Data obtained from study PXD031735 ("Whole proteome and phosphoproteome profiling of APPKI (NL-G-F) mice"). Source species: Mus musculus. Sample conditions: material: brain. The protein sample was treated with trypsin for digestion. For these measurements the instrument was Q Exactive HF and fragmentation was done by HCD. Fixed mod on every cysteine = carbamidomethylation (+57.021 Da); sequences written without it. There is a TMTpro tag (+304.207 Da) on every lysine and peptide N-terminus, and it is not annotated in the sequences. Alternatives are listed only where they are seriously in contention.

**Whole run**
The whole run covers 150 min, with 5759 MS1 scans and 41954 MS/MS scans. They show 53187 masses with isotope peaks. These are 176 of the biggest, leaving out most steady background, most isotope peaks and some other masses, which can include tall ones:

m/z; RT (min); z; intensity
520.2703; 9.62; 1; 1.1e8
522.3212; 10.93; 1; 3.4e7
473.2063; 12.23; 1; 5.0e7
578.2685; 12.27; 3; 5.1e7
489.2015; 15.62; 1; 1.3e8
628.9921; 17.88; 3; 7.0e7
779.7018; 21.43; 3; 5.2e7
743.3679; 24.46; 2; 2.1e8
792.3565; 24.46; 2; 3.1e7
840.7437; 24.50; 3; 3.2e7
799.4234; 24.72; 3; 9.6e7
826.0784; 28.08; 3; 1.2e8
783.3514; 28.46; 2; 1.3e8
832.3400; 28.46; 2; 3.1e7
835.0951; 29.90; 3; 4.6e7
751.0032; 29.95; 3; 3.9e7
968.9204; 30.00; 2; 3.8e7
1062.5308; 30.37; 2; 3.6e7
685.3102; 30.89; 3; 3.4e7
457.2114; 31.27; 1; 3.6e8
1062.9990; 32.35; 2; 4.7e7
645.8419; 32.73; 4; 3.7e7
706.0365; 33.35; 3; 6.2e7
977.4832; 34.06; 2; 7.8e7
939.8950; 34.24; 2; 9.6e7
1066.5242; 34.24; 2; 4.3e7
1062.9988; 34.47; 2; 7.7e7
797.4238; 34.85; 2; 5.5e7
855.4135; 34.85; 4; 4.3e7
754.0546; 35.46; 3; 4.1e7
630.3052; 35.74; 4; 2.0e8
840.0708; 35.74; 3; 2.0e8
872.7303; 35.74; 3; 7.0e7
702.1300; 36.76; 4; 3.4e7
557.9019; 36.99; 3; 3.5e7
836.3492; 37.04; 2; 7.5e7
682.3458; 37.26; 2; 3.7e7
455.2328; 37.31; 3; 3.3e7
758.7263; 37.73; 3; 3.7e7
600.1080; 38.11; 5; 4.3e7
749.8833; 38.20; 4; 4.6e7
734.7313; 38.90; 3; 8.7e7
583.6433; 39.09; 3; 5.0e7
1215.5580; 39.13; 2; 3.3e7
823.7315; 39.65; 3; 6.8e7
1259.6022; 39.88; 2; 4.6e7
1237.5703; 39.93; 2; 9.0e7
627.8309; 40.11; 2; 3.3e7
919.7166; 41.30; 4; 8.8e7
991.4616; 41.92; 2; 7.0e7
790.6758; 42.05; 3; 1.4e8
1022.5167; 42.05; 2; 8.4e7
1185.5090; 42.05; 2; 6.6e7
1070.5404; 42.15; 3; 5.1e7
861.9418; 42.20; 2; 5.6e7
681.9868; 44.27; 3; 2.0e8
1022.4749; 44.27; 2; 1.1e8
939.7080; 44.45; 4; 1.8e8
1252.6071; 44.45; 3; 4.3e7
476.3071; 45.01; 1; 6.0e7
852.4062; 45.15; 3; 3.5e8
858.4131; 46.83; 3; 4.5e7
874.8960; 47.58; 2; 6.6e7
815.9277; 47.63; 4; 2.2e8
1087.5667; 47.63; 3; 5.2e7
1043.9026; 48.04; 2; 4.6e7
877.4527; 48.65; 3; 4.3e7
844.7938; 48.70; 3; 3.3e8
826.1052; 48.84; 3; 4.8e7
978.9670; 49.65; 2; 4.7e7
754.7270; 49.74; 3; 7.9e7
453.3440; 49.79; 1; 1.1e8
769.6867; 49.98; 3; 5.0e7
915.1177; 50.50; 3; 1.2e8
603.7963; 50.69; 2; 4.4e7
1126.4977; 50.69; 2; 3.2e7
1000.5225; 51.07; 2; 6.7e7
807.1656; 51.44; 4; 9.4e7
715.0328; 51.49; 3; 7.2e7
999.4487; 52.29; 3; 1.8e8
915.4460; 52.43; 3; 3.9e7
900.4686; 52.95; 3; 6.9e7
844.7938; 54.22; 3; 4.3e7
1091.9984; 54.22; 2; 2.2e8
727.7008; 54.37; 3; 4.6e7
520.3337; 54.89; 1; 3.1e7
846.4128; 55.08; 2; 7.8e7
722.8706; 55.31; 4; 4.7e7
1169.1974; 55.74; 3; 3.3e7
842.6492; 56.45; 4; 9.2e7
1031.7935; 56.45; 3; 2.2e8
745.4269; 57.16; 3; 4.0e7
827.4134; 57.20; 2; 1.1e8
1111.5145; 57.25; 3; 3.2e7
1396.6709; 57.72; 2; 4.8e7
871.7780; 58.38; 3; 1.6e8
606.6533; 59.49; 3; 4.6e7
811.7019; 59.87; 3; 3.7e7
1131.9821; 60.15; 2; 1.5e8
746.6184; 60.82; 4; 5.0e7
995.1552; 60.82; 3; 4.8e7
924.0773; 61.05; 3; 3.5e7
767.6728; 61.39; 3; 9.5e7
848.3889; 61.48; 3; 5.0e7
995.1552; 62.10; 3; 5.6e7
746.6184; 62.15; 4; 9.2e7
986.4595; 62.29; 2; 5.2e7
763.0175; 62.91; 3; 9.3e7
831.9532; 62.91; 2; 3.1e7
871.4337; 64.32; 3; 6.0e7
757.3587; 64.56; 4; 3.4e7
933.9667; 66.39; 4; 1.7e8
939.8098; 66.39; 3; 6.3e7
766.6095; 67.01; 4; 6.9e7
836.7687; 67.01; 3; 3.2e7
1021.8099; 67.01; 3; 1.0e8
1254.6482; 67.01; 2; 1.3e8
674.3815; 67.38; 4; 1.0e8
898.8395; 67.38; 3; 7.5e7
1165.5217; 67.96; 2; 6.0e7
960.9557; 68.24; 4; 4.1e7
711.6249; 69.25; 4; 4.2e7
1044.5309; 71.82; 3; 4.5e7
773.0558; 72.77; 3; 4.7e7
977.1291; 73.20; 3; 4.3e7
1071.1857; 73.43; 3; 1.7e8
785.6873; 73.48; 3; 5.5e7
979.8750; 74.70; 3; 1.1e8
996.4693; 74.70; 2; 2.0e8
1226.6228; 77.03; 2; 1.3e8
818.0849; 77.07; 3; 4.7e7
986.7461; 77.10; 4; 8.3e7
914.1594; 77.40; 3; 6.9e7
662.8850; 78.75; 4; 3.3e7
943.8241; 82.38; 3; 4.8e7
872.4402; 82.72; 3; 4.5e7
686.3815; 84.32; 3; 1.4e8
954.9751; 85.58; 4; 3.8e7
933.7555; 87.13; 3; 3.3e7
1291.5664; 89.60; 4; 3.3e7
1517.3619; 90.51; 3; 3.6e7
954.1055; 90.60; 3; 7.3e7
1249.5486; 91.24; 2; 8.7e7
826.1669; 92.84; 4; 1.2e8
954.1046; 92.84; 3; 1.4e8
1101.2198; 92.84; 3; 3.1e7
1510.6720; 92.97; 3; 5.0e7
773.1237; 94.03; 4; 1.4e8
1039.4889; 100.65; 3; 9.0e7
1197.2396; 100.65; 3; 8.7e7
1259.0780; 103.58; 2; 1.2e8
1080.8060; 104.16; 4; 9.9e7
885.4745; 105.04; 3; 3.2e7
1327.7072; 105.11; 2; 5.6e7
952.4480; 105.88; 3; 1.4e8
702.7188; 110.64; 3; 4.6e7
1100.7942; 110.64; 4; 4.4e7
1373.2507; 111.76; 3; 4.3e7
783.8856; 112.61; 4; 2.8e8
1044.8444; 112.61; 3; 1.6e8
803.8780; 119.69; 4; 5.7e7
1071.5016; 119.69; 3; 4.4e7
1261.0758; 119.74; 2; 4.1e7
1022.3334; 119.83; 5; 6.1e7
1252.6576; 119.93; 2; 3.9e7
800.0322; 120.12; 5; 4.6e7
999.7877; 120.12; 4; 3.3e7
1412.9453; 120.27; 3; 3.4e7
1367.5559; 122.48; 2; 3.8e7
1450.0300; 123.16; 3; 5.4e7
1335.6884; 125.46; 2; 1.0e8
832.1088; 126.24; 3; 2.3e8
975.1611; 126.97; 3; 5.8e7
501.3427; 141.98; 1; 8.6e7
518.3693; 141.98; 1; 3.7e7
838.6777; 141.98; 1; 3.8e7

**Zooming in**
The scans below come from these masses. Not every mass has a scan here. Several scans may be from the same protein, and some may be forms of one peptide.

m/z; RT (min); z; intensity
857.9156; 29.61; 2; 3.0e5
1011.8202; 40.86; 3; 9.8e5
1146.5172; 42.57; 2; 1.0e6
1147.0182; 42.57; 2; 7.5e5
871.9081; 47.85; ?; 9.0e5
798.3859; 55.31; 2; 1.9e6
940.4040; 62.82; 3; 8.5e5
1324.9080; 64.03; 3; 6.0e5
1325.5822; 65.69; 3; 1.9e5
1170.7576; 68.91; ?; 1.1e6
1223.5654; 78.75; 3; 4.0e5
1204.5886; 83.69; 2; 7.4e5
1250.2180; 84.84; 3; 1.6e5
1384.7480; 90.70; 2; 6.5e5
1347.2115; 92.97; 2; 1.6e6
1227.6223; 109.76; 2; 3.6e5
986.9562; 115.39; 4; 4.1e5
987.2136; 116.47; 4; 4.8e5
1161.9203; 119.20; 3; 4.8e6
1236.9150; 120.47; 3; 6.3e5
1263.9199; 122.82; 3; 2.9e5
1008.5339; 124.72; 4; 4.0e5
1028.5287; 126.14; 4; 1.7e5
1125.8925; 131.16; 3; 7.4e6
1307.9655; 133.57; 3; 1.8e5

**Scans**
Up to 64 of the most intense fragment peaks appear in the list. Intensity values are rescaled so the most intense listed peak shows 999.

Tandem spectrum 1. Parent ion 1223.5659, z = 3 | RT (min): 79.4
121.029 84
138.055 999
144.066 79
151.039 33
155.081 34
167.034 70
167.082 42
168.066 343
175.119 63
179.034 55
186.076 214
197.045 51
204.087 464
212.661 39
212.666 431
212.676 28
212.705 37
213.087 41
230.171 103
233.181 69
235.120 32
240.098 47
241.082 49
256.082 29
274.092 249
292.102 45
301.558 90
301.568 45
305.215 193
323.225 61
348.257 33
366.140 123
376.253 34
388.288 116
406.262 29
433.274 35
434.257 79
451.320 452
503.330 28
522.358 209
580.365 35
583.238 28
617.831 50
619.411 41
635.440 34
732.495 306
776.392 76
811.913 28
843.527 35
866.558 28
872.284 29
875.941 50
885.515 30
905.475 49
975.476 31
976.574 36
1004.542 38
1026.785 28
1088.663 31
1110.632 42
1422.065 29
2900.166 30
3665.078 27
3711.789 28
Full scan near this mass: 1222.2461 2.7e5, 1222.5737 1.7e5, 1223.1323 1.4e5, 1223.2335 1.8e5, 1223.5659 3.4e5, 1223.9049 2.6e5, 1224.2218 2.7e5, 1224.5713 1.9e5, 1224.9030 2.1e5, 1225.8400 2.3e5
Proposed peptide: EKS(+79.97)S(+79.97)DDTTDAQM(+15.99)DEQDLNEPLAK - less likely; or EKSS(+79.97)DDT(+79.97)TDAQM(+15.99)DEQDLNEPLAK - less likely; or EKSS(+79.97)DDTT(+79.97)DAQM(+15.99)DEQDLNEPLAK - less likely; or EKS(+79.97)SDDT(+79.97)TDAQM(+15.99)DEQDLNEPLAK - less likely
Marked peaks, taking the likeliest candidate: 451.320 [y(1) +K], 522.358 [y(2) +A], 635.440 [y(3) +L], 732.495 [y(4) +P], 1088.663 [y(7) +LNE], 434.257 [b(1) +E], 866.558 [b(2) +K], 843.527 [y(5)-H2O], 406.262 [a(1)], 305.215 [whole tag]

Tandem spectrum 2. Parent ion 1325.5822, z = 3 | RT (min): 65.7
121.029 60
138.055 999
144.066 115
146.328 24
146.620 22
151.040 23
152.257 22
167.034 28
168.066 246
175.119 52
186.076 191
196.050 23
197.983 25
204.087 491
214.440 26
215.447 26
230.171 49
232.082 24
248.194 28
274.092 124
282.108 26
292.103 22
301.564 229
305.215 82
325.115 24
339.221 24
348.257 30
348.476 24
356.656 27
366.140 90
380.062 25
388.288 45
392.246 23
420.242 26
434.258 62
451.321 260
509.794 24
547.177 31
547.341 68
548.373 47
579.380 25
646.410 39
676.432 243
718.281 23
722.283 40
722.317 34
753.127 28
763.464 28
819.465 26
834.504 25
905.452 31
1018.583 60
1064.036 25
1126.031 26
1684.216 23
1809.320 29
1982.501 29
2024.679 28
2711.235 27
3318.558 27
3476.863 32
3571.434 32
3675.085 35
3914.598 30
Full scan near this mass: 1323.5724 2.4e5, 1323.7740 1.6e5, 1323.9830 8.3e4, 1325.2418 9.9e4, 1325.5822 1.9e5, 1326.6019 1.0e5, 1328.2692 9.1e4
Proposed peptide: ELVGDT(+79.97)GSQEGDNEQPSGS(+79.97)ETEEDPSASPQK via the M+2 peak - less likely; or ELVGDT(+79.97)GSQEGDNEQPSGSET(+79.97)EEDPSASPQK via the M+2 peak - less likely; or ELVGDT(+79.97)GSQEGDNEQPS(+79.97)GSETEEDPSASPQK via the M+2 peak - less likely; or ELVGDTGS(+79.97)QEGDNEQPSGS(+79.97)ETEEDPSASPQK via the M+2 peak - less likely
Marked peaks, taking the likeliest candidate: 451.321 [y(1) +K], 579.380 [y(2) +Q], 676.432 [y(3) +P], 763.464 [y(4) +S], 834.504 [y(5) +A], 1018.583 [y(7) +PS], 509.794 [y(7)²⁺], 434.258 [b(1) +E], 547.341 [b(2) +L], 646.410 [b(3) +V], 305.215 [whole tag]

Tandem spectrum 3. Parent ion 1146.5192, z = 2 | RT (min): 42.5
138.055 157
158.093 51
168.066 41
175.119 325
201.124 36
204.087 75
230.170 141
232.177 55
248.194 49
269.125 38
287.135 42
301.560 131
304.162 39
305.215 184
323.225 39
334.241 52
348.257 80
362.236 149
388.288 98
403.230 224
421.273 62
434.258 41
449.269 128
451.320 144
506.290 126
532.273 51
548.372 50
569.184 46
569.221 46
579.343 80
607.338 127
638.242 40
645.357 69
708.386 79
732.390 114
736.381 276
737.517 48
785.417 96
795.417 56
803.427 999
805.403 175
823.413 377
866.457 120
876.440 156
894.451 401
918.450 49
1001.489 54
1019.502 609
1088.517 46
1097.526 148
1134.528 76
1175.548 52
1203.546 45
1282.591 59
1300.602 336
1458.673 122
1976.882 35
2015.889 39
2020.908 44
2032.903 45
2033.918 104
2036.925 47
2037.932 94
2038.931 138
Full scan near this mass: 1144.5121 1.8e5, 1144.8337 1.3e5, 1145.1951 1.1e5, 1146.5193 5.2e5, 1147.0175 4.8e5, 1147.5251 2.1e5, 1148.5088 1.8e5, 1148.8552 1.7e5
Proposed peptide: GSGTESAPS(+79.97)DTDASLEVER - almost certain
Marked peaks: 175.119 [y(1) +R], 304.162 [y(2) +E], 403.230 [y(3) +V], 532.273 [y(4) +E], 645.357 [y(5) +L], 732.390 [y(6) +S], 803.427 [y(7) +A], 918.450 [y(8) +D], 1019.502 [y(9) +T], 1134.528 [y(10) +D], 362.236 [b(1) +G], 449.269 [b(2) +S], 506.290 [b(3) +G], 607.338 [b(4) +T], 736.381 [b(5) +E], 823.413 [b(6) +S], 894.451 [b(7) +A], 158.093 [y(1)-NH3], 287.135 [y(2)-NH3], 785.417 [y(7)-H2O], 1001.489 [y(9)-H2O], 1203.546 [y(11)-H3PO4], 1300.602 [y(12)-H3PO4], 1458.673 [y(14)-H3PO4], 805.403 [b(6)-H2O], 876.440 [b(7)-H2O], 1175.548 [b(10)-H3PO4], 334.241 [a(1)], 421.273 [a(2)], 579.343 [a(4)], 708.386 [a(5)], 795.417 [a(6)], 866.457 [a(7)], 1097.526 [precursor-H3PO4²⁺], 201.124 [int SL], 305.215 [whole tag]

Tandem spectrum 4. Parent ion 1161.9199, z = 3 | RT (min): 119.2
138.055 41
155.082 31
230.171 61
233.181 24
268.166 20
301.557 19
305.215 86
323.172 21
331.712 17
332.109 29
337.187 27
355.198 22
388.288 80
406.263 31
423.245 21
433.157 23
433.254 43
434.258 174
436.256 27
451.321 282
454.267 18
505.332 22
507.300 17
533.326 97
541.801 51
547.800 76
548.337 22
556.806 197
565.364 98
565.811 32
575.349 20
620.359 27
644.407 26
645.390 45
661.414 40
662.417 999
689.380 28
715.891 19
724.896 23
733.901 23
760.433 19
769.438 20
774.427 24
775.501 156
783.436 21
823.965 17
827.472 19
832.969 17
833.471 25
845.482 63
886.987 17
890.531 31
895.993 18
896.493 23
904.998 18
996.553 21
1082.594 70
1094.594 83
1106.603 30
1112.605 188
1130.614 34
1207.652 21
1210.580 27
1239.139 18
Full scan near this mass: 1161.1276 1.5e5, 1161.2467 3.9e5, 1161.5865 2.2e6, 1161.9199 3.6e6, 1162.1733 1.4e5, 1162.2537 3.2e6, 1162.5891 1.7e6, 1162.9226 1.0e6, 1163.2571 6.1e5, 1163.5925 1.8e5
Proposed peptide: EVSS(+79.97)RPSTPGLSVVSGIS(+79.97)ATSEDIPNK via the M+1 peak - less likely; or EVSS(+79.97)RPSTPGLSVVS(+79.97)GISATSEDIPNK via the M+1 peak - less likely; or EVSS(+79.97)RPSTPGLS(+79.97)VVSGISATSEDIPNK via the M+1 peak - less likely
Marked peaks, taking the likeliest candidate: 451.321 [y(1) +K], 565.364 [y(2) +N], 662.417 [y(3) +P], 331.712 [y(3)²⁺], 775.501 [y(4) +I], 890.531 [y(5) +D], 1106.603 [y(7) +SE], 1207.652 [y(8) +T], 434.258 [b(1) +E], 533.326 [b(2) +V], 620.359 [b(3) +S], 548.337 [y(2)-NH3], 644.407 [y(3)-H2O], 645.390 [y(3)-NH3], 689.380 [b(4)-H3PO4], 845.482 [b(5)-H3PO4], 423.245 [b(5)-H3PO4²⁺], 1130.614 [b(8)-H3PO4], 1210.580 [b(8)-H2O], 565.811 [b(8)-H3PO4²⁺], 406.263 [a(1)], 505.332 [a(2)], 155.082 [int PG], 268.166 [int PGL], 332.109 [int SED], 355.198 [int PGLS], 433.157 [int TSED], 454.267 [int PGLSV], 305.215 [whole tag]

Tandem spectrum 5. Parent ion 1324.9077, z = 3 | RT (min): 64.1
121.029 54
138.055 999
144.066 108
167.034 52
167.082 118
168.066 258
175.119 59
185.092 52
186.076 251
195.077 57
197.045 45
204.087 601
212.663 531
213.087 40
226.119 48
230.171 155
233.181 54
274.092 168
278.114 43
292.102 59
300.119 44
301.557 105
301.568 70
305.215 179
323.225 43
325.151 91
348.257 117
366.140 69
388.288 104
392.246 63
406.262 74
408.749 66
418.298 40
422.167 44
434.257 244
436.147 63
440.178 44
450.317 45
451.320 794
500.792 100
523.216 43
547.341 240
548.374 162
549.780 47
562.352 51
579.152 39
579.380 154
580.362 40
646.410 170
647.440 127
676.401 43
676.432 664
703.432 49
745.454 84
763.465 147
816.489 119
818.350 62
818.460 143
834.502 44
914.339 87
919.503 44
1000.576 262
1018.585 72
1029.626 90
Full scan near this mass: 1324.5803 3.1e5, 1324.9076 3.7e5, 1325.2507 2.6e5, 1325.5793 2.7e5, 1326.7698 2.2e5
Proposed peptide: ELVGDTGS(+79.97)QEGDNEQPSGSETEEDPS(+79.97)ASPQK - about even; or ELVGDTGSQEGDNEQPSGSET(+79.97)EEDPS(+79.97)ASPQK - less likely; or ELVGDTGSQEGDNEQPSGS(+79.97)ETEEDPS(+79.97)ASPQK - less likely; or ELVGDTGSQEGDNEQPS(+79.97)GSETEEDPS(+79.97)ASPQK - less likely
Marked peaks, taking the likeliest candidate: 451.320 [y(1) +K], 579.380 [y(2) +Q], 676.432 [y(3) +P], 763.465 [y(4) +S], 834.502 [y(5) +A], 549.780 [y(7)²⁺ +PS(+79.97)], 434.257 [b(1) +E], 547.341 [b(2) +L], 646.410 [b(3) +V], 703.432 [b(4) +G], 818.460 [b(5) +D], 919.503 [b(6) +T], 562.352 [y(2)-NH3], 745.454 [y(4)-H2O], 816.489 [y(5)-H2O], 408.749 [y(5)-H2O²⁺], 1000.576 [y(7)-H3PO4], 500.792 [y(7)-H3PO4²⁺], 406.262 [a(1)], 305.215 [whole tag]

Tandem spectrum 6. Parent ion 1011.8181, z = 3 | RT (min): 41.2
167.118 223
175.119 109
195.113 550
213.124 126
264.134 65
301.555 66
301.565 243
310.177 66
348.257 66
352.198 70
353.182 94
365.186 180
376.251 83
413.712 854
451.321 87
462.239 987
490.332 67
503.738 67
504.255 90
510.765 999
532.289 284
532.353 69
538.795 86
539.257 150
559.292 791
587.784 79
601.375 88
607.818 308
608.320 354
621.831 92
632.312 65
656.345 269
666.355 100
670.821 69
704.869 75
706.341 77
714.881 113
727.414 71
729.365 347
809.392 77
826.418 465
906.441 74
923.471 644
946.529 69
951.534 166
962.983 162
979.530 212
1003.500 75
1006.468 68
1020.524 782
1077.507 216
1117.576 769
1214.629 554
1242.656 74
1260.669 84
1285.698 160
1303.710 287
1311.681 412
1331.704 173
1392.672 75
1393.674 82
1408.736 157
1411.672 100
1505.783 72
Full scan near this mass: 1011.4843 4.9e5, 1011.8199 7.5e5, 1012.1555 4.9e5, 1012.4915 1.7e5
Proposed peptide: SM(+15.99)SSIPPYPASSLAGSS(+79.97)PPGSGRSTPR via the M+2 peak - less likely; or SM(+15.99)SSIPPYPASSLAGSSPPGS(+79.97)GRSTPR via the M+2 peak - less likely; or SM(+15.99)SSIPPYPASSLAGS(+79.97)SPPGSGRSTPR via the M+2 peak - less likely
Marked peaks, taking the likeliest candidate: 175.119 [y(1) +R], 1006.468 [y(20)²⁺], 826.418 [b(5)], 923.471 [b(6) +P], 1020.524 [b(7) +P], 656.345 [y(6)-NH3], 1408.736 [y(15)-H3PO4], 704.869 [y(15)-H3PO4²⁺]

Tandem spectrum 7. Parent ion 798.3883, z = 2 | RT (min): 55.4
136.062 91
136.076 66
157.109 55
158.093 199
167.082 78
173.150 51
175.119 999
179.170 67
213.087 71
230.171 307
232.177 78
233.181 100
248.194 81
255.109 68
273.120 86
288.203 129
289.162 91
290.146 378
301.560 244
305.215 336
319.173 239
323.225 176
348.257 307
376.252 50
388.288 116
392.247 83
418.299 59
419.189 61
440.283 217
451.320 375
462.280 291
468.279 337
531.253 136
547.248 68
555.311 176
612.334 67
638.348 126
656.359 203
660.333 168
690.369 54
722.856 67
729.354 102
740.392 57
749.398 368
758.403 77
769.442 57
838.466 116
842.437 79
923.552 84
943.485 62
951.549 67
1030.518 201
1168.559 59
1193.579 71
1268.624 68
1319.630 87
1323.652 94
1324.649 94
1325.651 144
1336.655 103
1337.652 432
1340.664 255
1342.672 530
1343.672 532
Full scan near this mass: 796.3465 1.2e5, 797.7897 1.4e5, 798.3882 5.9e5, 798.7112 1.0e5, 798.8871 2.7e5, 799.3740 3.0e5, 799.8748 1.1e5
Proposed peptide: YSTIS(+79.97)LQEDR - almost certain
Marked peaks: 175.119 [y(1) +R], 290.146 [y(2) +D], 419.189 [y(3) +E], 547.248 [y(4) +Q], 660.333 [y(5) +L], 468.279 [b(1) +Y], 555.311 [b(2) +S], 656.359 [b(3) +T], 769.442 [b(4) +I], 157.109 [y(1)-H2O], 158.093 [y(1)-NH3], 273.120 [y(2)-NH3], 729.354 [y(6)-H3PO4], 842.437 [y(7)-H3PO4], 943.485 [y(8)-H3PO4], 1030.518 [y(9)-H3PO4], 638.348 [b(3)-H2O], 838.466 [b(5)-H3PO4], 951.549 [b(6)-H3PO4], 440.283 [a(1)], 749.398 [precursor-H3PO4²⁺], 136.076 [Y immonium], 305.215 [whole tag]

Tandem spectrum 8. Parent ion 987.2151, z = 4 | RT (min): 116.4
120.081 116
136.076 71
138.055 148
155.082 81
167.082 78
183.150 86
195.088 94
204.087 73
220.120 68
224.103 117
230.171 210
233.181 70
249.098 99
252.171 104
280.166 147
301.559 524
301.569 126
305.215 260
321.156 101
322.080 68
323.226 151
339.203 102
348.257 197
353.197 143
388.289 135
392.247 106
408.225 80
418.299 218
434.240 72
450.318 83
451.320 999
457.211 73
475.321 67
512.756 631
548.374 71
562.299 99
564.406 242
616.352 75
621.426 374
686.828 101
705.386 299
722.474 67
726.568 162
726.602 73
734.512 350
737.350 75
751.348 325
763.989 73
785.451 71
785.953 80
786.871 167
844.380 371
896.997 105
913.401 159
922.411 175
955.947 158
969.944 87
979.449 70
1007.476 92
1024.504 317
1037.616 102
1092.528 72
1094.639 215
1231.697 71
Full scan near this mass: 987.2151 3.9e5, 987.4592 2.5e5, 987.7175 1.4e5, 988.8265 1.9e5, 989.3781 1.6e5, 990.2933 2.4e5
Proposed peptide: REDGFDFSNEADSS(+79.97)IPGS(+79.97)PIQHGSTDLGIK via the M+1 peak - more likely than not; or REDGFDFSNEADS(+79.97)SIPGS(+79.97)PIQHGSTDLGIK via the M+1 peak - less likely
Marked peaks, taking the likeliest candidate: 451.320 [y(1) +K], 564.406 [y(2) +I], 621.426 [y(3) +G], 734.512 [y(4) +L], 1037.616 [y(7) +STD], 1094.639 [y(8) +G], 1231.697 [y(9) +H], 616.352 [y(9)²⁺], 785.451 [y(12)²⁺ +PIQ], 705.386 [b(3) +RED], 353.197 [b(3)²⁺], 1024.504 [b(6) +GFD], 512.756 [b(6)²⁺], 686.828 [b(9)²⁺ +FSN], 751.348 [b(10)²⁺ +E], 786.871 [b(11)²⁺ +A], 844.380 [b(12)²⁺ +D], 896.997 [y(15)-H3PO4²⁺], 1007.476 [b(6)-NH3], 922.411 [b(14)-H3PO4²⁺], 155.082 [int PG], 195.088 [int HG], 322.080 [int PGS(+79.97)], 339.203 [int PIQ], 120.081 [F immonium], 305.215 [whole tag], 785.953 [y(12)²⁺ isotope]

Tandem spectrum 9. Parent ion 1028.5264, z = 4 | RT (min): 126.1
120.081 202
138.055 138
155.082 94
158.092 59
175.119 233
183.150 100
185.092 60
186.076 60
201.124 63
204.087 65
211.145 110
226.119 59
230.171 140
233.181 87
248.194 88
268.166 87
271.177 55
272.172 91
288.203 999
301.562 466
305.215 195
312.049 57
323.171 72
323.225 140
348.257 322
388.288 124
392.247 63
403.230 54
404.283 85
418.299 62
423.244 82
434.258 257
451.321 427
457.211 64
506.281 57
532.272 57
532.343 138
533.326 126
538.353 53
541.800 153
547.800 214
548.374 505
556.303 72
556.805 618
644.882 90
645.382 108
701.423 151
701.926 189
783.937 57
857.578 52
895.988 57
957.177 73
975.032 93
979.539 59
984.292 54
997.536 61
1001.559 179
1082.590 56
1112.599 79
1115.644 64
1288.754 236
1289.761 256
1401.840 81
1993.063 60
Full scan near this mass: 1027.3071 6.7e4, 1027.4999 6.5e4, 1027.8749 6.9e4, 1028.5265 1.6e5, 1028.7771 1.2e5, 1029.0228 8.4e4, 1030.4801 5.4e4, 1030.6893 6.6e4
Proposed peptide: EVS(+79.97)SRPST(+79.97)PGLSVVSGISATSEDIPNKIEDLR via the M+2 peak - less likely; or EVSS(+79.97)RPST(+79.97)PGLSVVSGISATSEDIPNKIEDLR via the M+2 peak - less likely; or EVS(+79.97)SRPS(+79.97)TPGLSVVSGISATSEDIPNKIEDLR via the M+2 peak - less likely; or EVS(+79.97)SRPSTPGLS(+79.97)VVSGISATSEDIPNKIEDLR via the M+2 peak - less likely
Marked peaks, taking the likeliest candidate: 175.119 [y(1) +R], 288.203 [y(2) +L], 403.230 [y(3) +D], 532.272 [y(4) +E], 1288.754 [y(8)], 644.882 [y(8)²⁺], 1401.840 [y(9) +I], 701.423 [y(9)²⁺], 434.258 [b(1) +E], 533.326 [b(2) +V], 158.092 [y(1)-NH3], 271.177 [y(2)-NH3], 423.244 [b(5)-H3PO4²⁺], 268.166 [int PGL], 1001.559 [int PNKIED], 305.215 [whole tag], 645.382 [y(8)²⁺ isotope], 701.926 [y(9)²⁺ isotope], 1289.761 [y(8) isotope]

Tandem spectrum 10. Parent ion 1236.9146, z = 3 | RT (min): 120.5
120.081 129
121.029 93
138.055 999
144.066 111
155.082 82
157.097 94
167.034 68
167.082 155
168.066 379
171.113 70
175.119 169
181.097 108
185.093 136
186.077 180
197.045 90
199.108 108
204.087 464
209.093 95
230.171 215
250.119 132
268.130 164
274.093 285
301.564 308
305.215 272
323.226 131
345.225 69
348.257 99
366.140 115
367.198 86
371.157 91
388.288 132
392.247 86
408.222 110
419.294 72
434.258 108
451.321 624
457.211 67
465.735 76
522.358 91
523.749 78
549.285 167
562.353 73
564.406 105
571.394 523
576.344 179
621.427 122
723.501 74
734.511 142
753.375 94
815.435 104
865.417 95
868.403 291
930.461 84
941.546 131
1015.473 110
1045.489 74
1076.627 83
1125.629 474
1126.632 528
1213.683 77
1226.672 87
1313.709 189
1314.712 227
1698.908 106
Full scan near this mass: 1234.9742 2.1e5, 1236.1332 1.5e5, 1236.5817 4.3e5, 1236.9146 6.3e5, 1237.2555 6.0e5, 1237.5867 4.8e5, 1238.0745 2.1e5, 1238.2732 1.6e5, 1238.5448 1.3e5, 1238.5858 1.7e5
Proposed peptide: EDGFDFSNEADSSIPGSPIQHGS(+79.97)TDLGIK - about even; or EDGFDFSNEADSSIPGSPIQHGST(+79.97)DLGIK - less likely
Marked peaks, taking the likeliest candidate: 451.321 [y(1) +K], 564.406 [y(2) +I], 621.427 [y(3) +G], 734.511 [y(4) +L], 434.258 [b(1) +E], 549.285 [b(2) +D], 753.375 [b(4) +GF], 868.403 [b(5) +D], 1015.473 [b(6) +F], 1076.627 [y(8)-H3PO4], 1213.683 [y(9)-H3PO4], 120.081 [F immonium], 305.215 [whole tag]

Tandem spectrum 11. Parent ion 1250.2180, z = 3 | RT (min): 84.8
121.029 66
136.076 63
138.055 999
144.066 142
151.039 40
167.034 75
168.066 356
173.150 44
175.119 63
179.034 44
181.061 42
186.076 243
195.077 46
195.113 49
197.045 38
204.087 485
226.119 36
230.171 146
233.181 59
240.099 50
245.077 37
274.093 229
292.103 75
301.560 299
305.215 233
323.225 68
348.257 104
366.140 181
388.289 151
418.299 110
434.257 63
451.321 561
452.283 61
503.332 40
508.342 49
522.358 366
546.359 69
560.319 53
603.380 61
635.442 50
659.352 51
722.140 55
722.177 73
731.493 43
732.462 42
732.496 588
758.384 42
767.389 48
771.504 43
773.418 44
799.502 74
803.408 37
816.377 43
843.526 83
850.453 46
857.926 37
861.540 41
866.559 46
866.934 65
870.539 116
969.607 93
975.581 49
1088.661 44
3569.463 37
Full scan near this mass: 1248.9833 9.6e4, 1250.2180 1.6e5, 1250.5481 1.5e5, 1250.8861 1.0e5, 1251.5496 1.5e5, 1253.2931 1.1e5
Proposed peptide: EKS(+79.97)S(+79.97)DDT(+79.97)TDAQM(+15.99)DEQDLNEPLAK - less likely; or EKS(+79.97)S(+79.97)DDTT(+79.97)DAQM(+15.99)DEQDLNEPLAK - less likely; or EKSS(+79.97)DDT(+79.97)T(+79.97)DAQM(+15.99)DEQDLNEPLAK - less likely; or EKS(+79.97)SDDT(+79.97)T(+79.97)DAQM(+15.99)DEQDLNEPLAK - less likely
Marked peaks, taking the likeliest candidate: 451.321 [y(1) +K], 522.358 [y(2) +A], 635.442 [y(3) +L], 732.496 [y(4) +P], 861.540 [y(5) +E], 975.581 [y(6) +N], 1088.661 [y(7) +L], 434.257 [b(1) +E], 866.559 [b(2) +K], 843.526 [y(5)-H2O], 305.215 [whole tag]

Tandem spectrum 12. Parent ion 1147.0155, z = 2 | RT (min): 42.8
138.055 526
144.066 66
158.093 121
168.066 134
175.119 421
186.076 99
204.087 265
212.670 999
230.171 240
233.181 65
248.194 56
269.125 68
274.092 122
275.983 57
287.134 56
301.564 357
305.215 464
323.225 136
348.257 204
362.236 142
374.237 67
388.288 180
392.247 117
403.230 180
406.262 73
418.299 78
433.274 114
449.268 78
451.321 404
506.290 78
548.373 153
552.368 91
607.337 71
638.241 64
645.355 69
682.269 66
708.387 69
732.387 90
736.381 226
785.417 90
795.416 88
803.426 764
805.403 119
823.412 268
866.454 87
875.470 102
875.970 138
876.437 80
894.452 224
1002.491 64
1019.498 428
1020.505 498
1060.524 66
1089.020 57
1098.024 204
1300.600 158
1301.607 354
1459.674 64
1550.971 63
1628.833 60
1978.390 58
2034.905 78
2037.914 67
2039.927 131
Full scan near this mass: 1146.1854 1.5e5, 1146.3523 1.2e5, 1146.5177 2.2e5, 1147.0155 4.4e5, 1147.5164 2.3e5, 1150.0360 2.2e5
Proposed peptide: GSGTESAPS(+79.97)DTDASLEVER via the M+1 peak - almost certain
Marked peaks: 175.119 [y(1) +R], 403.230 [y(3) +VE], 645.355 [y(5) +LE], 732.387 [y(6) +S], 803.426 [y(7) +A], 1019.498 [y(9) +TD], 362.236 [b(1) +G], 449.268 [b(2) +S], 506.290 [b(3) +G], 607.337 [b(4) +T], 736.381 [b(5) +E], 823.412 [b(6) +S], 894.452 [b(7) +A], 158.093 [y(1)-NH3], 287.134 [y(2)-NH3], 785.417 [y(7)-H2O], 1300.600 [y(12)-H3PO4], 805.403 [b(6)-H2O], 876.437 [b(7)-H2O], 1060.524 [b(9)-H3PO4], 708.387 [a(5)], 795.416 [a(6)], 866.454 [a(7)], 305.215 [whole tag], 1020.505 [y(9) isotope], 1301.607 [y(12)-H3PO4 isotope]

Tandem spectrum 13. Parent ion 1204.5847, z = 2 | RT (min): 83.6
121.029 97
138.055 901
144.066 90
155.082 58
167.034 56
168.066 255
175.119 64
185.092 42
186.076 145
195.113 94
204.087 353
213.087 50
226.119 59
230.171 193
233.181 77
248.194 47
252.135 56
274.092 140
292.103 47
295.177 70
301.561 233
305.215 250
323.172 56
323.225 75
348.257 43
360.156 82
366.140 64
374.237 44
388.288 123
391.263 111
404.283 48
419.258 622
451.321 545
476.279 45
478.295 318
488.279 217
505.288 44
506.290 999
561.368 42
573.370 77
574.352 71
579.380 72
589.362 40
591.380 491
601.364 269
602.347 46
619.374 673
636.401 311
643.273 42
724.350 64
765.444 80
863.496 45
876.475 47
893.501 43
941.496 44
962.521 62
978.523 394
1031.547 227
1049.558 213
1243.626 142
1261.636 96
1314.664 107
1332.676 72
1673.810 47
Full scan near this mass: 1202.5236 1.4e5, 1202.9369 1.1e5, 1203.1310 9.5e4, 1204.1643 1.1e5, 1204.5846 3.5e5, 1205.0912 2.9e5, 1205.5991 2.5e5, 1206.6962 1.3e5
Proposed peptide: NSLPFDAPDSS(+79.97)QEGQK - highly likely; or NSLPFDAPDS(+79.97)SQEGQK - less likely
Marked peaks, taking the likeliest candidate: 451.321 [y(1) +K], 579.380 [y(2) +Q], 636.401 [y(3) +G], 765.444 [y(4) +E], 893.501 [y(5) +Q], 419.258 [b(1) +N], 506.290 [b(2) +S], 619.374 [b(3) +L], 863.496 [b(5) +PF], 978.523 [b(6) +D], 1049.558 [b(7) +A], 1261.636 [b(9) +PD], 561.368 [y(2)-H2O], 876.475 [y(5)-NH3], 962.521 [y(6)-H3PO4], 1332.676 [y(10)-H3PO4], 724.350 [y(11)-H3PO4²⁺], 488.279 [b(2)-H2O], 601.364 [b(3)-H2O], 602.347 [b(3)-NH3], 1031.547 [b(7)-H2O], 1243.626 [b(9)-H2O], 391.263 [a(1)], 478.295 [a(2)], 591.380 [a(3)], 185.092 [int PD-CO], 213.087 [int PD], 360.156 [int PFD], 643.273 [int PFDAPD], 305.215 [whole tag]

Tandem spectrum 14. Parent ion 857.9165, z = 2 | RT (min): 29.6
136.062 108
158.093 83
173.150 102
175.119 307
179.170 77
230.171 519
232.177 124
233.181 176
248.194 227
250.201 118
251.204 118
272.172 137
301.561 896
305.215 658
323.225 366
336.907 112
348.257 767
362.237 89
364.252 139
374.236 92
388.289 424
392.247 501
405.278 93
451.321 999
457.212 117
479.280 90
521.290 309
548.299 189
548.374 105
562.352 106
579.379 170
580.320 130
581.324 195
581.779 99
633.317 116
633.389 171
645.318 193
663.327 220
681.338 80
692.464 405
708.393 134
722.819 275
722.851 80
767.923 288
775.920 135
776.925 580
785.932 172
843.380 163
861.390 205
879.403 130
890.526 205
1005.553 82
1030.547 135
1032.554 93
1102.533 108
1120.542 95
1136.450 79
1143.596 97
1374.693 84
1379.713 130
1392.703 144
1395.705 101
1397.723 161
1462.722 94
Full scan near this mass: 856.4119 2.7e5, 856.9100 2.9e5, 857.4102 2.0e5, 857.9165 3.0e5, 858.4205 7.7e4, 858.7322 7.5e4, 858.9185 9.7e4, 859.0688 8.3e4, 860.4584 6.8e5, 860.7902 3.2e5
Proposed peptide: SSS(+79.97)DM(+15.99)DLQK - almost certain
Marked peaks: 451.321 [y(1) +K], 579.379 [y(2) +Q], 692.464 [y(3) +L], 392.247 [b(1) +S], 479.280 [b(2) +S], 1136.450 [b(7)], 562.352 [y(2)-NH3], 890.526 [y(5)-CH4SO], 1005.553 [y(6)-CH4SO], 548.299 [b(3)-H3PO4], 663.327 [b(4)-H3PO4], 364.252 [a(1)], 305.215 [whole tag]

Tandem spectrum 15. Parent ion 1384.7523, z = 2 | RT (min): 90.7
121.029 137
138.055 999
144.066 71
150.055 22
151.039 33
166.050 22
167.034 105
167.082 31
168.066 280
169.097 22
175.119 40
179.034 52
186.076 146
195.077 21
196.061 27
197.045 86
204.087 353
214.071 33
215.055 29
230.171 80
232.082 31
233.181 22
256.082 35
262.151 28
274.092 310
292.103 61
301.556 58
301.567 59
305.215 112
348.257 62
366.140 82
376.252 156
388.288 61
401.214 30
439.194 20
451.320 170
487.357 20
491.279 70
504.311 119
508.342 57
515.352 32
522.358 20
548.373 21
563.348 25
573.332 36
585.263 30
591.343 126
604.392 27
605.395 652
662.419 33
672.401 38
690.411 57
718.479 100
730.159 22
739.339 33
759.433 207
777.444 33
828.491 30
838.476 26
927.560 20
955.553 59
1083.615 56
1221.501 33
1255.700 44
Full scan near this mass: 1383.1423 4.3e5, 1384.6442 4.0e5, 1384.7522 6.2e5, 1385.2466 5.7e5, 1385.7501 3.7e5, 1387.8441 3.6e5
Proposed peptide: AQSVS(+79.97)PVQATPSGGSAQLLPGK - more likely than not; or AQSVSPVQAT(+79.97)PSGGSAQLLPGK - less likely; or AQSVSPVQATPSGGS(+79.97)AQLLPGK - less likely
Marked peaks, taking the likeliest candidate: 451.320 [y(1) +K], 508.342 [y(2) +G], 605.395 [y(3) +P], 718.479 [y(4) +L], 376.252 [b(1) +A], 504.311 [b(2) +Q], 591.343 [b(3) +S], 690.411 [b(4) +V], 573.332 [b(3)-H2O], 672.401 [b(4)-H2O], 759.433 [b(5)-H3PO4], 955.553 [b(7)-H3PO4], 1083.615 [b(8)-H3PO4], 1255.700 [b(10)-H3PO4], 348.257 [a(1)], 563.348 [a(3)], 662.419 [a(4)], 305.215 [whole tag]

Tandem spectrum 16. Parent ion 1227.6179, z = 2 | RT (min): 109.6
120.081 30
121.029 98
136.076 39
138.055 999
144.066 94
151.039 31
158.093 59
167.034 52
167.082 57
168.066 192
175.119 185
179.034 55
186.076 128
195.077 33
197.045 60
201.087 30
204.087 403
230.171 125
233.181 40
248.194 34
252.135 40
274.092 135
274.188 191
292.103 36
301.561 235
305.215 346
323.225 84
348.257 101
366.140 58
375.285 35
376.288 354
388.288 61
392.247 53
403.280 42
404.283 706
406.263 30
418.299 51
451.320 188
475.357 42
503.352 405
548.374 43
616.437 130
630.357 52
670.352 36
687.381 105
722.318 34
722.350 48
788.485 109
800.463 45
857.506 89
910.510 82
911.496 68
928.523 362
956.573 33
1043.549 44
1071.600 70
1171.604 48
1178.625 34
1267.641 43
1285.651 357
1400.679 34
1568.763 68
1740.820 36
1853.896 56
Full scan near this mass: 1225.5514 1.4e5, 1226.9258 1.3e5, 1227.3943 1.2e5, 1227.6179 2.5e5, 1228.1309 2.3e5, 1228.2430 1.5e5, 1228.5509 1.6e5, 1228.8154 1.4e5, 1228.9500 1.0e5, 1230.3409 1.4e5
Proposed peptide: VVLGDS(+79.97)VDGGGADQLGGVAEVR - almost certain
Marked peaks: 175.119 [y(1) +R], 274.188 [y(2) +V], 630.357 [y(6)], 687.381 [y(7) +G], 800.463 [y(8) +L], 928.523 [y(9) +Q], 1043.549 [y(10) +D], 1171.604 [y(12) +GA], 1285.651 [y(14) +GG], 1400.679 [y(15) +D], 404.283 [b(1) +V], 503.352 [b(2) +V], 616.437 [b(3) +L], 788.485 [b(5) +GD], 158.093 [y(1)-NH3], 670.352 [y(7)-NH3], 910.510 [y(9)-H2O], 911.496 [y(9)-NH3], 1267.641 [y(14)-H2O], 1568.763 [y(17)-H3PO4], 1740.820 [y(19)-H3PO4], 1853.896 [y(20)-H3PO4], 857.506 [b(6)-H3PO4], 956.573 [b(7)-H3PO4], 1071.600 [b(8)-H3PO4], 376.288 [a(1)], 475.357 [a(2)], 1178.625 [precursor-H3PO4²⁺], 201.087 [int AE], 305.215 [whole tag]

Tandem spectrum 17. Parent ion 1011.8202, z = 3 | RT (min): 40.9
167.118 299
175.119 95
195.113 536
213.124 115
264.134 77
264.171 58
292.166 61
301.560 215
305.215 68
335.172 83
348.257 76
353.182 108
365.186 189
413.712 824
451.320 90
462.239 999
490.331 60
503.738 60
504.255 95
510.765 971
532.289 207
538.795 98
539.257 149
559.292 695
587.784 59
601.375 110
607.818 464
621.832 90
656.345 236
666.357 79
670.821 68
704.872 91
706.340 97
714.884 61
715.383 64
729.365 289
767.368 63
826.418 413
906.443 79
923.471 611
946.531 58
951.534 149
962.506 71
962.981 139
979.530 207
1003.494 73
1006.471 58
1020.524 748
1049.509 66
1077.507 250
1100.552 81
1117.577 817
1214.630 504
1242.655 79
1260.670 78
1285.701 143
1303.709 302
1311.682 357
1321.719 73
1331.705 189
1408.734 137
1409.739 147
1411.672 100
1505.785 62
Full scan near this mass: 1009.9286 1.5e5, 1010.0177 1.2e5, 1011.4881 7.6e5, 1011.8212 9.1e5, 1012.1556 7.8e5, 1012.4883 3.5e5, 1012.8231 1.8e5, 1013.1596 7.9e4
Proposed peptide: SM(+15.99)SSIPPYPASSLAGSS(+79.97)PPGSGRSTPR via the M+2 peak - less likely; or SM(+15.99)SSIPPYPASSLAGSSPPGS(+79.97)GRSTPR via the M+2 peak - less likely; or SM(+15.99)SSIPPYPASSLAGS(+79.97)SPPGSGRSTPR via the M+2 peak - less likely
Marked peaks, taking the likeliest candidate: 175.119 [y(1) +R], 1006.471 [y(20)²⁺], 826.418 [b(5)], 923.471 [b(6) +P], 1020.524 [b(7) +P], 656.345 [y(6)-NH3], 1408.734 [y(15)-H3PO4], 704.872 [y(15)-H3PO4²⁺], 1409.739 [y(15)-H3PO4 isotope]

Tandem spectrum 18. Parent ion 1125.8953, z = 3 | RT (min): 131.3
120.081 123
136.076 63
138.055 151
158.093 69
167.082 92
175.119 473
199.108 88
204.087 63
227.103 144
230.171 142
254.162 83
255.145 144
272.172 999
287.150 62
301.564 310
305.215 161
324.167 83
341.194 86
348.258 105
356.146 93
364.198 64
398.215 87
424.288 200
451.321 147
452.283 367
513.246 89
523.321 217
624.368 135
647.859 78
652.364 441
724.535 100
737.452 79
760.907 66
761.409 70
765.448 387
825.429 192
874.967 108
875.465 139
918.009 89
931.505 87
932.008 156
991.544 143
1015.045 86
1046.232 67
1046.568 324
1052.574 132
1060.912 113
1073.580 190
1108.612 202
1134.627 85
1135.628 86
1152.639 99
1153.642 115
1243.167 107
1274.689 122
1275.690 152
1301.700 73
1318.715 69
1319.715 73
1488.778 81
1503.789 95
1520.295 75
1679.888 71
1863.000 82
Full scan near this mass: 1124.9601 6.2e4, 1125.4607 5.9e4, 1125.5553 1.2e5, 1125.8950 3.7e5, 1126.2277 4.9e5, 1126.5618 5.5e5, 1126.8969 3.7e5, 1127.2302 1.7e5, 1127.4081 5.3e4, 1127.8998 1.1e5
Proposed peptide: FAELPEFRPEEVLPS(+79.97)PTLQSLATS(+79.97)PR - more likely than not; or FAELPEFRPEEVLPSPTLQS(+79.97)LATS(+79.97)PR - less likely; or FAELPEFRPEEVLPS(+79.97)PTLQS(+79.97)LATSPR - less likely; or FAELPEFRPEEVLPSPTLQSLAT(+79.97)S(+79.97)PR - less likely
Marked peaks, taking the likeliest candidate: 175.119 [y(1) +R], 272.172 [y(2) +P], 452.283 [b(1) +F], 523.321 [b(2) +A], 652.364 [b(3) +E], 765.448 [b(4) +L], 991.544 [b(6) +PE], 647.859 [b(8)²⁺ +FR], 760.907 [b(10)²⁺ +PE], 825.429 [b(11)²⁺ +E], 874.967 [b(12)²⁺ +V], 931.505 [b(13)²⁺ +L], 158.093 [y(1)-NH3], 254.162 [y(2)-H2O], 255.145 [y(2)-NH3], 341.194 [y(3)-H3PO4], 1152.639 [y(11)-H3PO4], 1503.789 [b(10)-NH3], 424.288 [a(1)], 624.368 [a(3)], 737.452 [a(4)], 199.108 [int PT], 227.103 [int PE], 356.146 [int PEE], 120.081 [F immonium], 305.215 [whole tag], 761.409 [b(10)²⁺ isotope], 875.465 [b(12)²⁺ isotope], 932.008 [b(13)²⁺ isotope], 1153.642 [y(11)-H3PO4 isotope]

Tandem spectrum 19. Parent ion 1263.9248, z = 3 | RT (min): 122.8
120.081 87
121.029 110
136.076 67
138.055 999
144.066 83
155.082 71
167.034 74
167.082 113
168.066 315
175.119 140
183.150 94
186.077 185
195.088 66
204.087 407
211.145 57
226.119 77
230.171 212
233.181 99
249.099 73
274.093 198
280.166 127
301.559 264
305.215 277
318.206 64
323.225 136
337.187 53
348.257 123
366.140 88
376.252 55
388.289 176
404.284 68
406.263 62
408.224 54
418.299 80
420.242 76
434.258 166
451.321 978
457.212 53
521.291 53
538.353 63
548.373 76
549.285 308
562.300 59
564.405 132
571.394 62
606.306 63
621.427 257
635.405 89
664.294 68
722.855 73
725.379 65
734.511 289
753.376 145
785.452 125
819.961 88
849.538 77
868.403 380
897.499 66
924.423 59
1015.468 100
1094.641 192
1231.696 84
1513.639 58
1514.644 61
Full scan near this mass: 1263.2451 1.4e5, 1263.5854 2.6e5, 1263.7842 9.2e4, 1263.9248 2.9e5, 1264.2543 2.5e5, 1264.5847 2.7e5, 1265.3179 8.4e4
Proposed peptide: EDGFDFS(+79.97)NEADSSIPGS(+79.97)PIQHGSTDLGIK via the M+1 peak - more likely than not
Marked peaks: 451.321 [y(1) +K], 564.405 [y(2) +I], 621.427 [y(3) +G], 734.511 [y(4) +L], 849.538 [y(5) +D], 1094.641 [y(8) +GST], 1231.696 [y(9) +H], 785.452 [y(12)²⁺ +PIQ], 434.258 [b(1) +E], 549.285 [b(2) +D], 606.306 [b(3) +G], 753.376 [b(4) +F], 868.403 [b(5) +D], 1015.468 [b(6) +F], 819.961 [y(13)-H3PO4²⁺], 1513.639 [b(11)-H3PO4], 406.263 [a(1)], 521.291 [a(2)], 725.379 [a(4)], 120.081 [F immonium], 305.215 [whole tag], 1514.644 [b(11)-H3PO4 isotope]

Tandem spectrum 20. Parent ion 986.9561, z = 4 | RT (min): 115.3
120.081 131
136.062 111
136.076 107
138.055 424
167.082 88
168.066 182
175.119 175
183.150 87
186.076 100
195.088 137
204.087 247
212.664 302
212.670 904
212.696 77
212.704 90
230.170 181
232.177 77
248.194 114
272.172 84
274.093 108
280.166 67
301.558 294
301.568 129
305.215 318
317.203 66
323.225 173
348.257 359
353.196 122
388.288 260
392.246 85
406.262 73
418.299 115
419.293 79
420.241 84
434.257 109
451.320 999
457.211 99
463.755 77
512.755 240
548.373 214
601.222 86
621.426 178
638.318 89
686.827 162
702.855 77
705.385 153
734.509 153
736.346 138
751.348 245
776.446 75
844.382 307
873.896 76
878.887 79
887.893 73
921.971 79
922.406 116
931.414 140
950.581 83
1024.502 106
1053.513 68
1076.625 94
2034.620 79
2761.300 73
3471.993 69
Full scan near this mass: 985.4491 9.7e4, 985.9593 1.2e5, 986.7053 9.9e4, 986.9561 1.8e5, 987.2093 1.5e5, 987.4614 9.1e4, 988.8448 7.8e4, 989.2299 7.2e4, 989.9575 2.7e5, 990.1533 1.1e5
Proposed peptide: REDGFDFSNEADSSIPGS(+79.97)PIQHGS(+79.97)TDLGIK - more likely than not; or REDGFDFSNEADS(+79.97)SIPGSPIQHGS(+79.97)TDLGIK - less likely; or REDGFDFSNEADSS(+79.97)IPGSPIQHGS(+79.97)TDLGIK - less likely
Marked peaks, taking the likeliest candidate: 451.320 [y(1) +K], 621.426 [y(3) +GI], 734.509 [y(4) +L], 950.581 [y(6) +TD], 705.385 [b(3) +RED], 353.196 [b(3)²⁺], 1024.502 [b(6) +GFD], 512.755 [b(6)²⁺], 686.827 [b(9)²⁺ +FSN], 751.348 [b(10)²⁺ +E], 844.382 [b(12)²⁺ +AD], 887.893 [b(13)²⁺ +S], 931.414 [b(14)²⁺ +S], 1076.625 [y(8)-H3PO4], 776.446 [y(12)-H3PO4²⁺], 878.887 [b(13)-H2O²⁺], 922.406 [b(14)-H2O²⁺], 120.081 [F immonium], 305.215 [whole tag]

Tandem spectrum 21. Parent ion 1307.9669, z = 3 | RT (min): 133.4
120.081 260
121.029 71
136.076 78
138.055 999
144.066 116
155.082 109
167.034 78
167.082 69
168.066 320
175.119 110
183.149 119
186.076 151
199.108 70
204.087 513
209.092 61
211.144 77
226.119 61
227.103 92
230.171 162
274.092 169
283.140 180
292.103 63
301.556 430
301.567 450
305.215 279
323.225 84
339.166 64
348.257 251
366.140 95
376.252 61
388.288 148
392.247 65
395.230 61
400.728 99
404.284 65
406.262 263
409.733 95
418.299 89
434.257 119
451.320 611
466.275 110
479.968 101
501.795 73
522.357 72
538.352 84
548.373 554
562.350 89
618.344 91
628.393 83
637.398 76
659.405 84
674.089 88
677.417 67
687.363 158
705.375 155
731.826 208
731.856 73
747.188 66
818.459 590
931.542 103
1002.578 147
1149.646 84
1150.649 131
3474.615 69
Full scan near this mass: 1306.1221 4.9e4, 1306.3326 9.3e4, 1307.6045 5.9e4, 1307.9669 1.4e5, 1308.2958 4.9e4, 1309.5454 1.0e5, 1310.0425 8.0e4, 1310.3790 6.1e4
Proposed peptide: not identified

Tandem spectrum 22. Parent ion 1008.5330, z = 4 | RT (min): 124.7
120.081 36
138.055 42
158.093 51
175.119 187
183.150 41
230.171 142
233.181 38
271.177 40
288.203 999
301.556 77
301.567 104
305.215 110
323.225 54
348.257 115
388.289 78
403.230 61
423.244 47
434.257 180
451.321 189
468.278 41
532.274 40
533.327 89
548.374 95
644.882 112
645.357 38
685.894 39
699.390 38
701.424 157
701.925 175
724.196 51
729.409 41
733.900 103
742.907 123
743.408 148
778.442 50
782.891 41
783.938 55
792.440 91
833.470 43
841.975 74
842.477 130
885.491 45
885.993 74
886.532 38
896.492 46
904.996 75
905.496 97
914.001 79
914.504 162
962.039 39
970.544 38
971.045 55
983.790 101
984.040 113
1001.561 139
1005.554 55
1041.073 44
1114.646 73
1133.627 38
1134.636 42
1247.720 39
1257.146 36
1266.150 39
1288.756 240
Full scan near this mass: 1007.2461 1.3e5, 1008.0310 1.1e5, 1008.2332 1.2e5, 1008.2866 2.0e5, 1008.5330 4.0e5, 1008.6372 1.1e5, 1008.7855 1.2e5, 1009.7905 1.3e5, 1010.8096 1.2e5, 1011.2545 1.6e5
Proposed peptide: EVS(+79.97)SRPSTPGLSVVSGISATSEDIPNKIEDLR via the M+2 peak - about even; or EVSS(+79.97)RPSTPGLSVVSGISATSEDIPNKIEDLR via the M+2 peak - less likely; or EVSSRPST(+79.97)PGLSVVSGISATSEDIPNKIEDLR via the M+2 peak - less likely
Marked peaks, taking the likeliest candidate: 175.119 [y(1) +R], 288.203 [y(2) +L], 403.230 [y(3) +D], 532.274 [y(4) +E], 645.357 [y(5) +I], 1288.756 [y(8) +PNK], 644.882 [y(8)²⁺], 701.424 [y(9)²⁺ +I], 434.257 [b(1) +E], 533.327 [b(2) +V], 158.093 [y(1)-NH3], 271.177 [y(2)-NH3], 423.244 [b(5)-H3PO4²⁺], 699.390 [b(11)-H3PO4²⁺], 742.907 [b(12)-H3PO4²⁺], 782.891 [b(12)-H2O²⁺], 792.440 [b(13)-H3PO4²⁺], 841.975 [b(14)-H3PO4²⁺], 885.491 [b(15)-H3PO4²⁺], 914.001 [b(16)-H3PO4²⁺], 970.544 [b(17)-H3PO4²⁺], 886.532 [int PNKIE], 1001.561 [int PNKIED], 305.215 [whole tag], 701.925 [y(9)²⁺ isotope], 743.408 [b(12)-H3PO4²⁺ isotope], 842.477 [b(14)-H3PO4²⁺ isotope], 885.993 [b(15)-H3PO4²⁺ isotope], 914.504 [b(16)-H3PO4²⁺ isotope], 971.045 [b(17)-H3PO4²⁺ isotope]

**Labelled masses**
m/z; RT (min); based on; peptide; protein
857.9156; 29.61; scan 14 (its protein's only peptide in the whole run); SSS(+79.97)DM(+15.99)DLQK; Sh3d19 (rests on one peptide)
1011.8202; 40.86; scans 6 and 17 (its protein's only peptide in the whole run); SM(+15.99)SSIPPYPASSLAGSS(+79.97)PPGSGRSTPR via the M+2 peak (only a guess); Ppfia1, if the peptide is right (rests on one peptide)
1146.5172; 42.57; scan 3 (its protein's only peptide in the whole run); GSGTESAPS(+79.97)DTDASLEVER; Tecpr1 (rests on one peptide)
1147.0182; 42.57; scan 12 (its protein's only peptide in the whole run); GSGTESAPS(+79.97)DTDASLEVER via the M+1 peak; Tecpr1 (rests on one peptide)
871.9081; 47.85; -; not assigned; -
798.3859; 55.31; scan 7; YSTIS(+79.97)LQEDR; Hycc2 (or a close relative)
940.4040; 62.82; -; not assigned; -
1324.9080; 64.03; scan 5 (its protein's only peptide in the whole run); ELVGDTGS(+79.97)QEGDNEQPSGSETEEDPS(+79.97)ASPQK (only a guess); Smim13, if the peptide is right (rests on one peptide)
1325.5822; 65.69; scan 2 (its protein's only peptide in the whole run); ELVGDT(+79.97)GSQEGDNEQPSGS(+79.97)ETEEDPSASPQK via the M+2 peak (only a guess); Smim13, if the peptide is right (rests on one peptide)
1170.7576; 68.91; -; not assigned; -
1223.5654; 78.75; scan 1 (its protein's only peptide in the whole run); EKS(+79.97)S(+79.97)DDTTDAQM(+15.99)DEQDLNEPLAK (only a guess); Slmap, if the peptide is right (rests on one peptide)
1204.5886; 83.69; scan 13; NSLPFDAPDSS(+79.97)QEGQK (site uncertain); Hycc2 (or a close relative)
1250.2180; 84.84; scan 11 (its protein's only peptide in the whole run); EKS(+79.97)S(+79.97)DDT(+79.97)TDAQM(+15.99)DEQDLNEPLAK (site uncertain); Slmap (rests on one peptide)
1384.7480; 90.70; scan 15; AQSVS(+79.97)PVQATPSGGSAQLLPGK (site uncertain); Cic
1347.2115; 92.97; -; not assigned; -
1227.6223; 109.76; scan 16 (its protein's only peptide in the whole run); VVLGDS(+79.97)VDGGGADQLGGVAEVR; Camlg (rests on one peptide)
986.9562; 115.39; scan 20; REDGFDFSNEADSSIPGS(+79.97)PIQHGS(+79.97)TDLGIK (site uncertain); Hycc2
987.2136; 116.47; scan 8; REDGFDFSNEADSS(+79.97)IPGS(+79.97)PIQHGSTDLGIK via the M+1 peak (site uncertain); Hycc2
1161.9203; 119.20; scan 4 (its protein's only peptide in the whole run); EVSS(+79.97)RPSTPGLSVVSGIS(+79.97)ATSEDIPNK via the M+1 peak (only a guess); Gapvd1, if the peptide is right (rests on one peptide)
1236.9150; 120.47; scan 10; EDGFDFSNEADSSIPGSPIQHGS(+79.97)TDLGIK (site uncertain); Hycc2
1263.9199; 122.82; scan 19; EDGFDFS(+79.97)NEADSSIPGS(+79.97)PIQHGSTDLGIK via the M+1 peak (uncertain); Hycc2, if the peptide is right
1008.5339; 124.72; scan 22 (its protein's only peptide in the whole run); EVS(+79.97)SRPSTPGLSVVSGISATSEDIPNKIEDLR via the M+2 peak (site uncertain); Gapvd1 (rests on one peptide)
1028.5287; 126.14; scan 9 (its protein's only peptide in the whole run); EVS(+79.97)SRPST(+79.97)PGLSVVSGISATSEDIPNKIEDLR via the M+2 peak (only a guess); Gapvd1, if the peptide is right (rests on one peptide)
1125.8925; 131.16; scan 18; FAELPEFRPEEVLPS(+79.97)PTLQSLATS(+79.97)PR (site uncertain); Cic
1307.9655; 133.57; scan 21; not assigned; -

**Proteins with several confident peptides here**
- Scans 7, 8, 10, 13 and 20: 4 peptides of Isoform 2 of Hyccin 2 (Hycc2, Q8C729-2). These scans cover residues 284-299, 329-358 and 543-552 of its 586 residues. 2 of the peptides could also come from a close relative. Scan 19 may belong here too.
- Scans 15 and 18: 2 peptides of Protein capicua homolog (Cic, Q924A2). These scans cover residues 1805-1826 and 2261-2286 of its 2510 residues.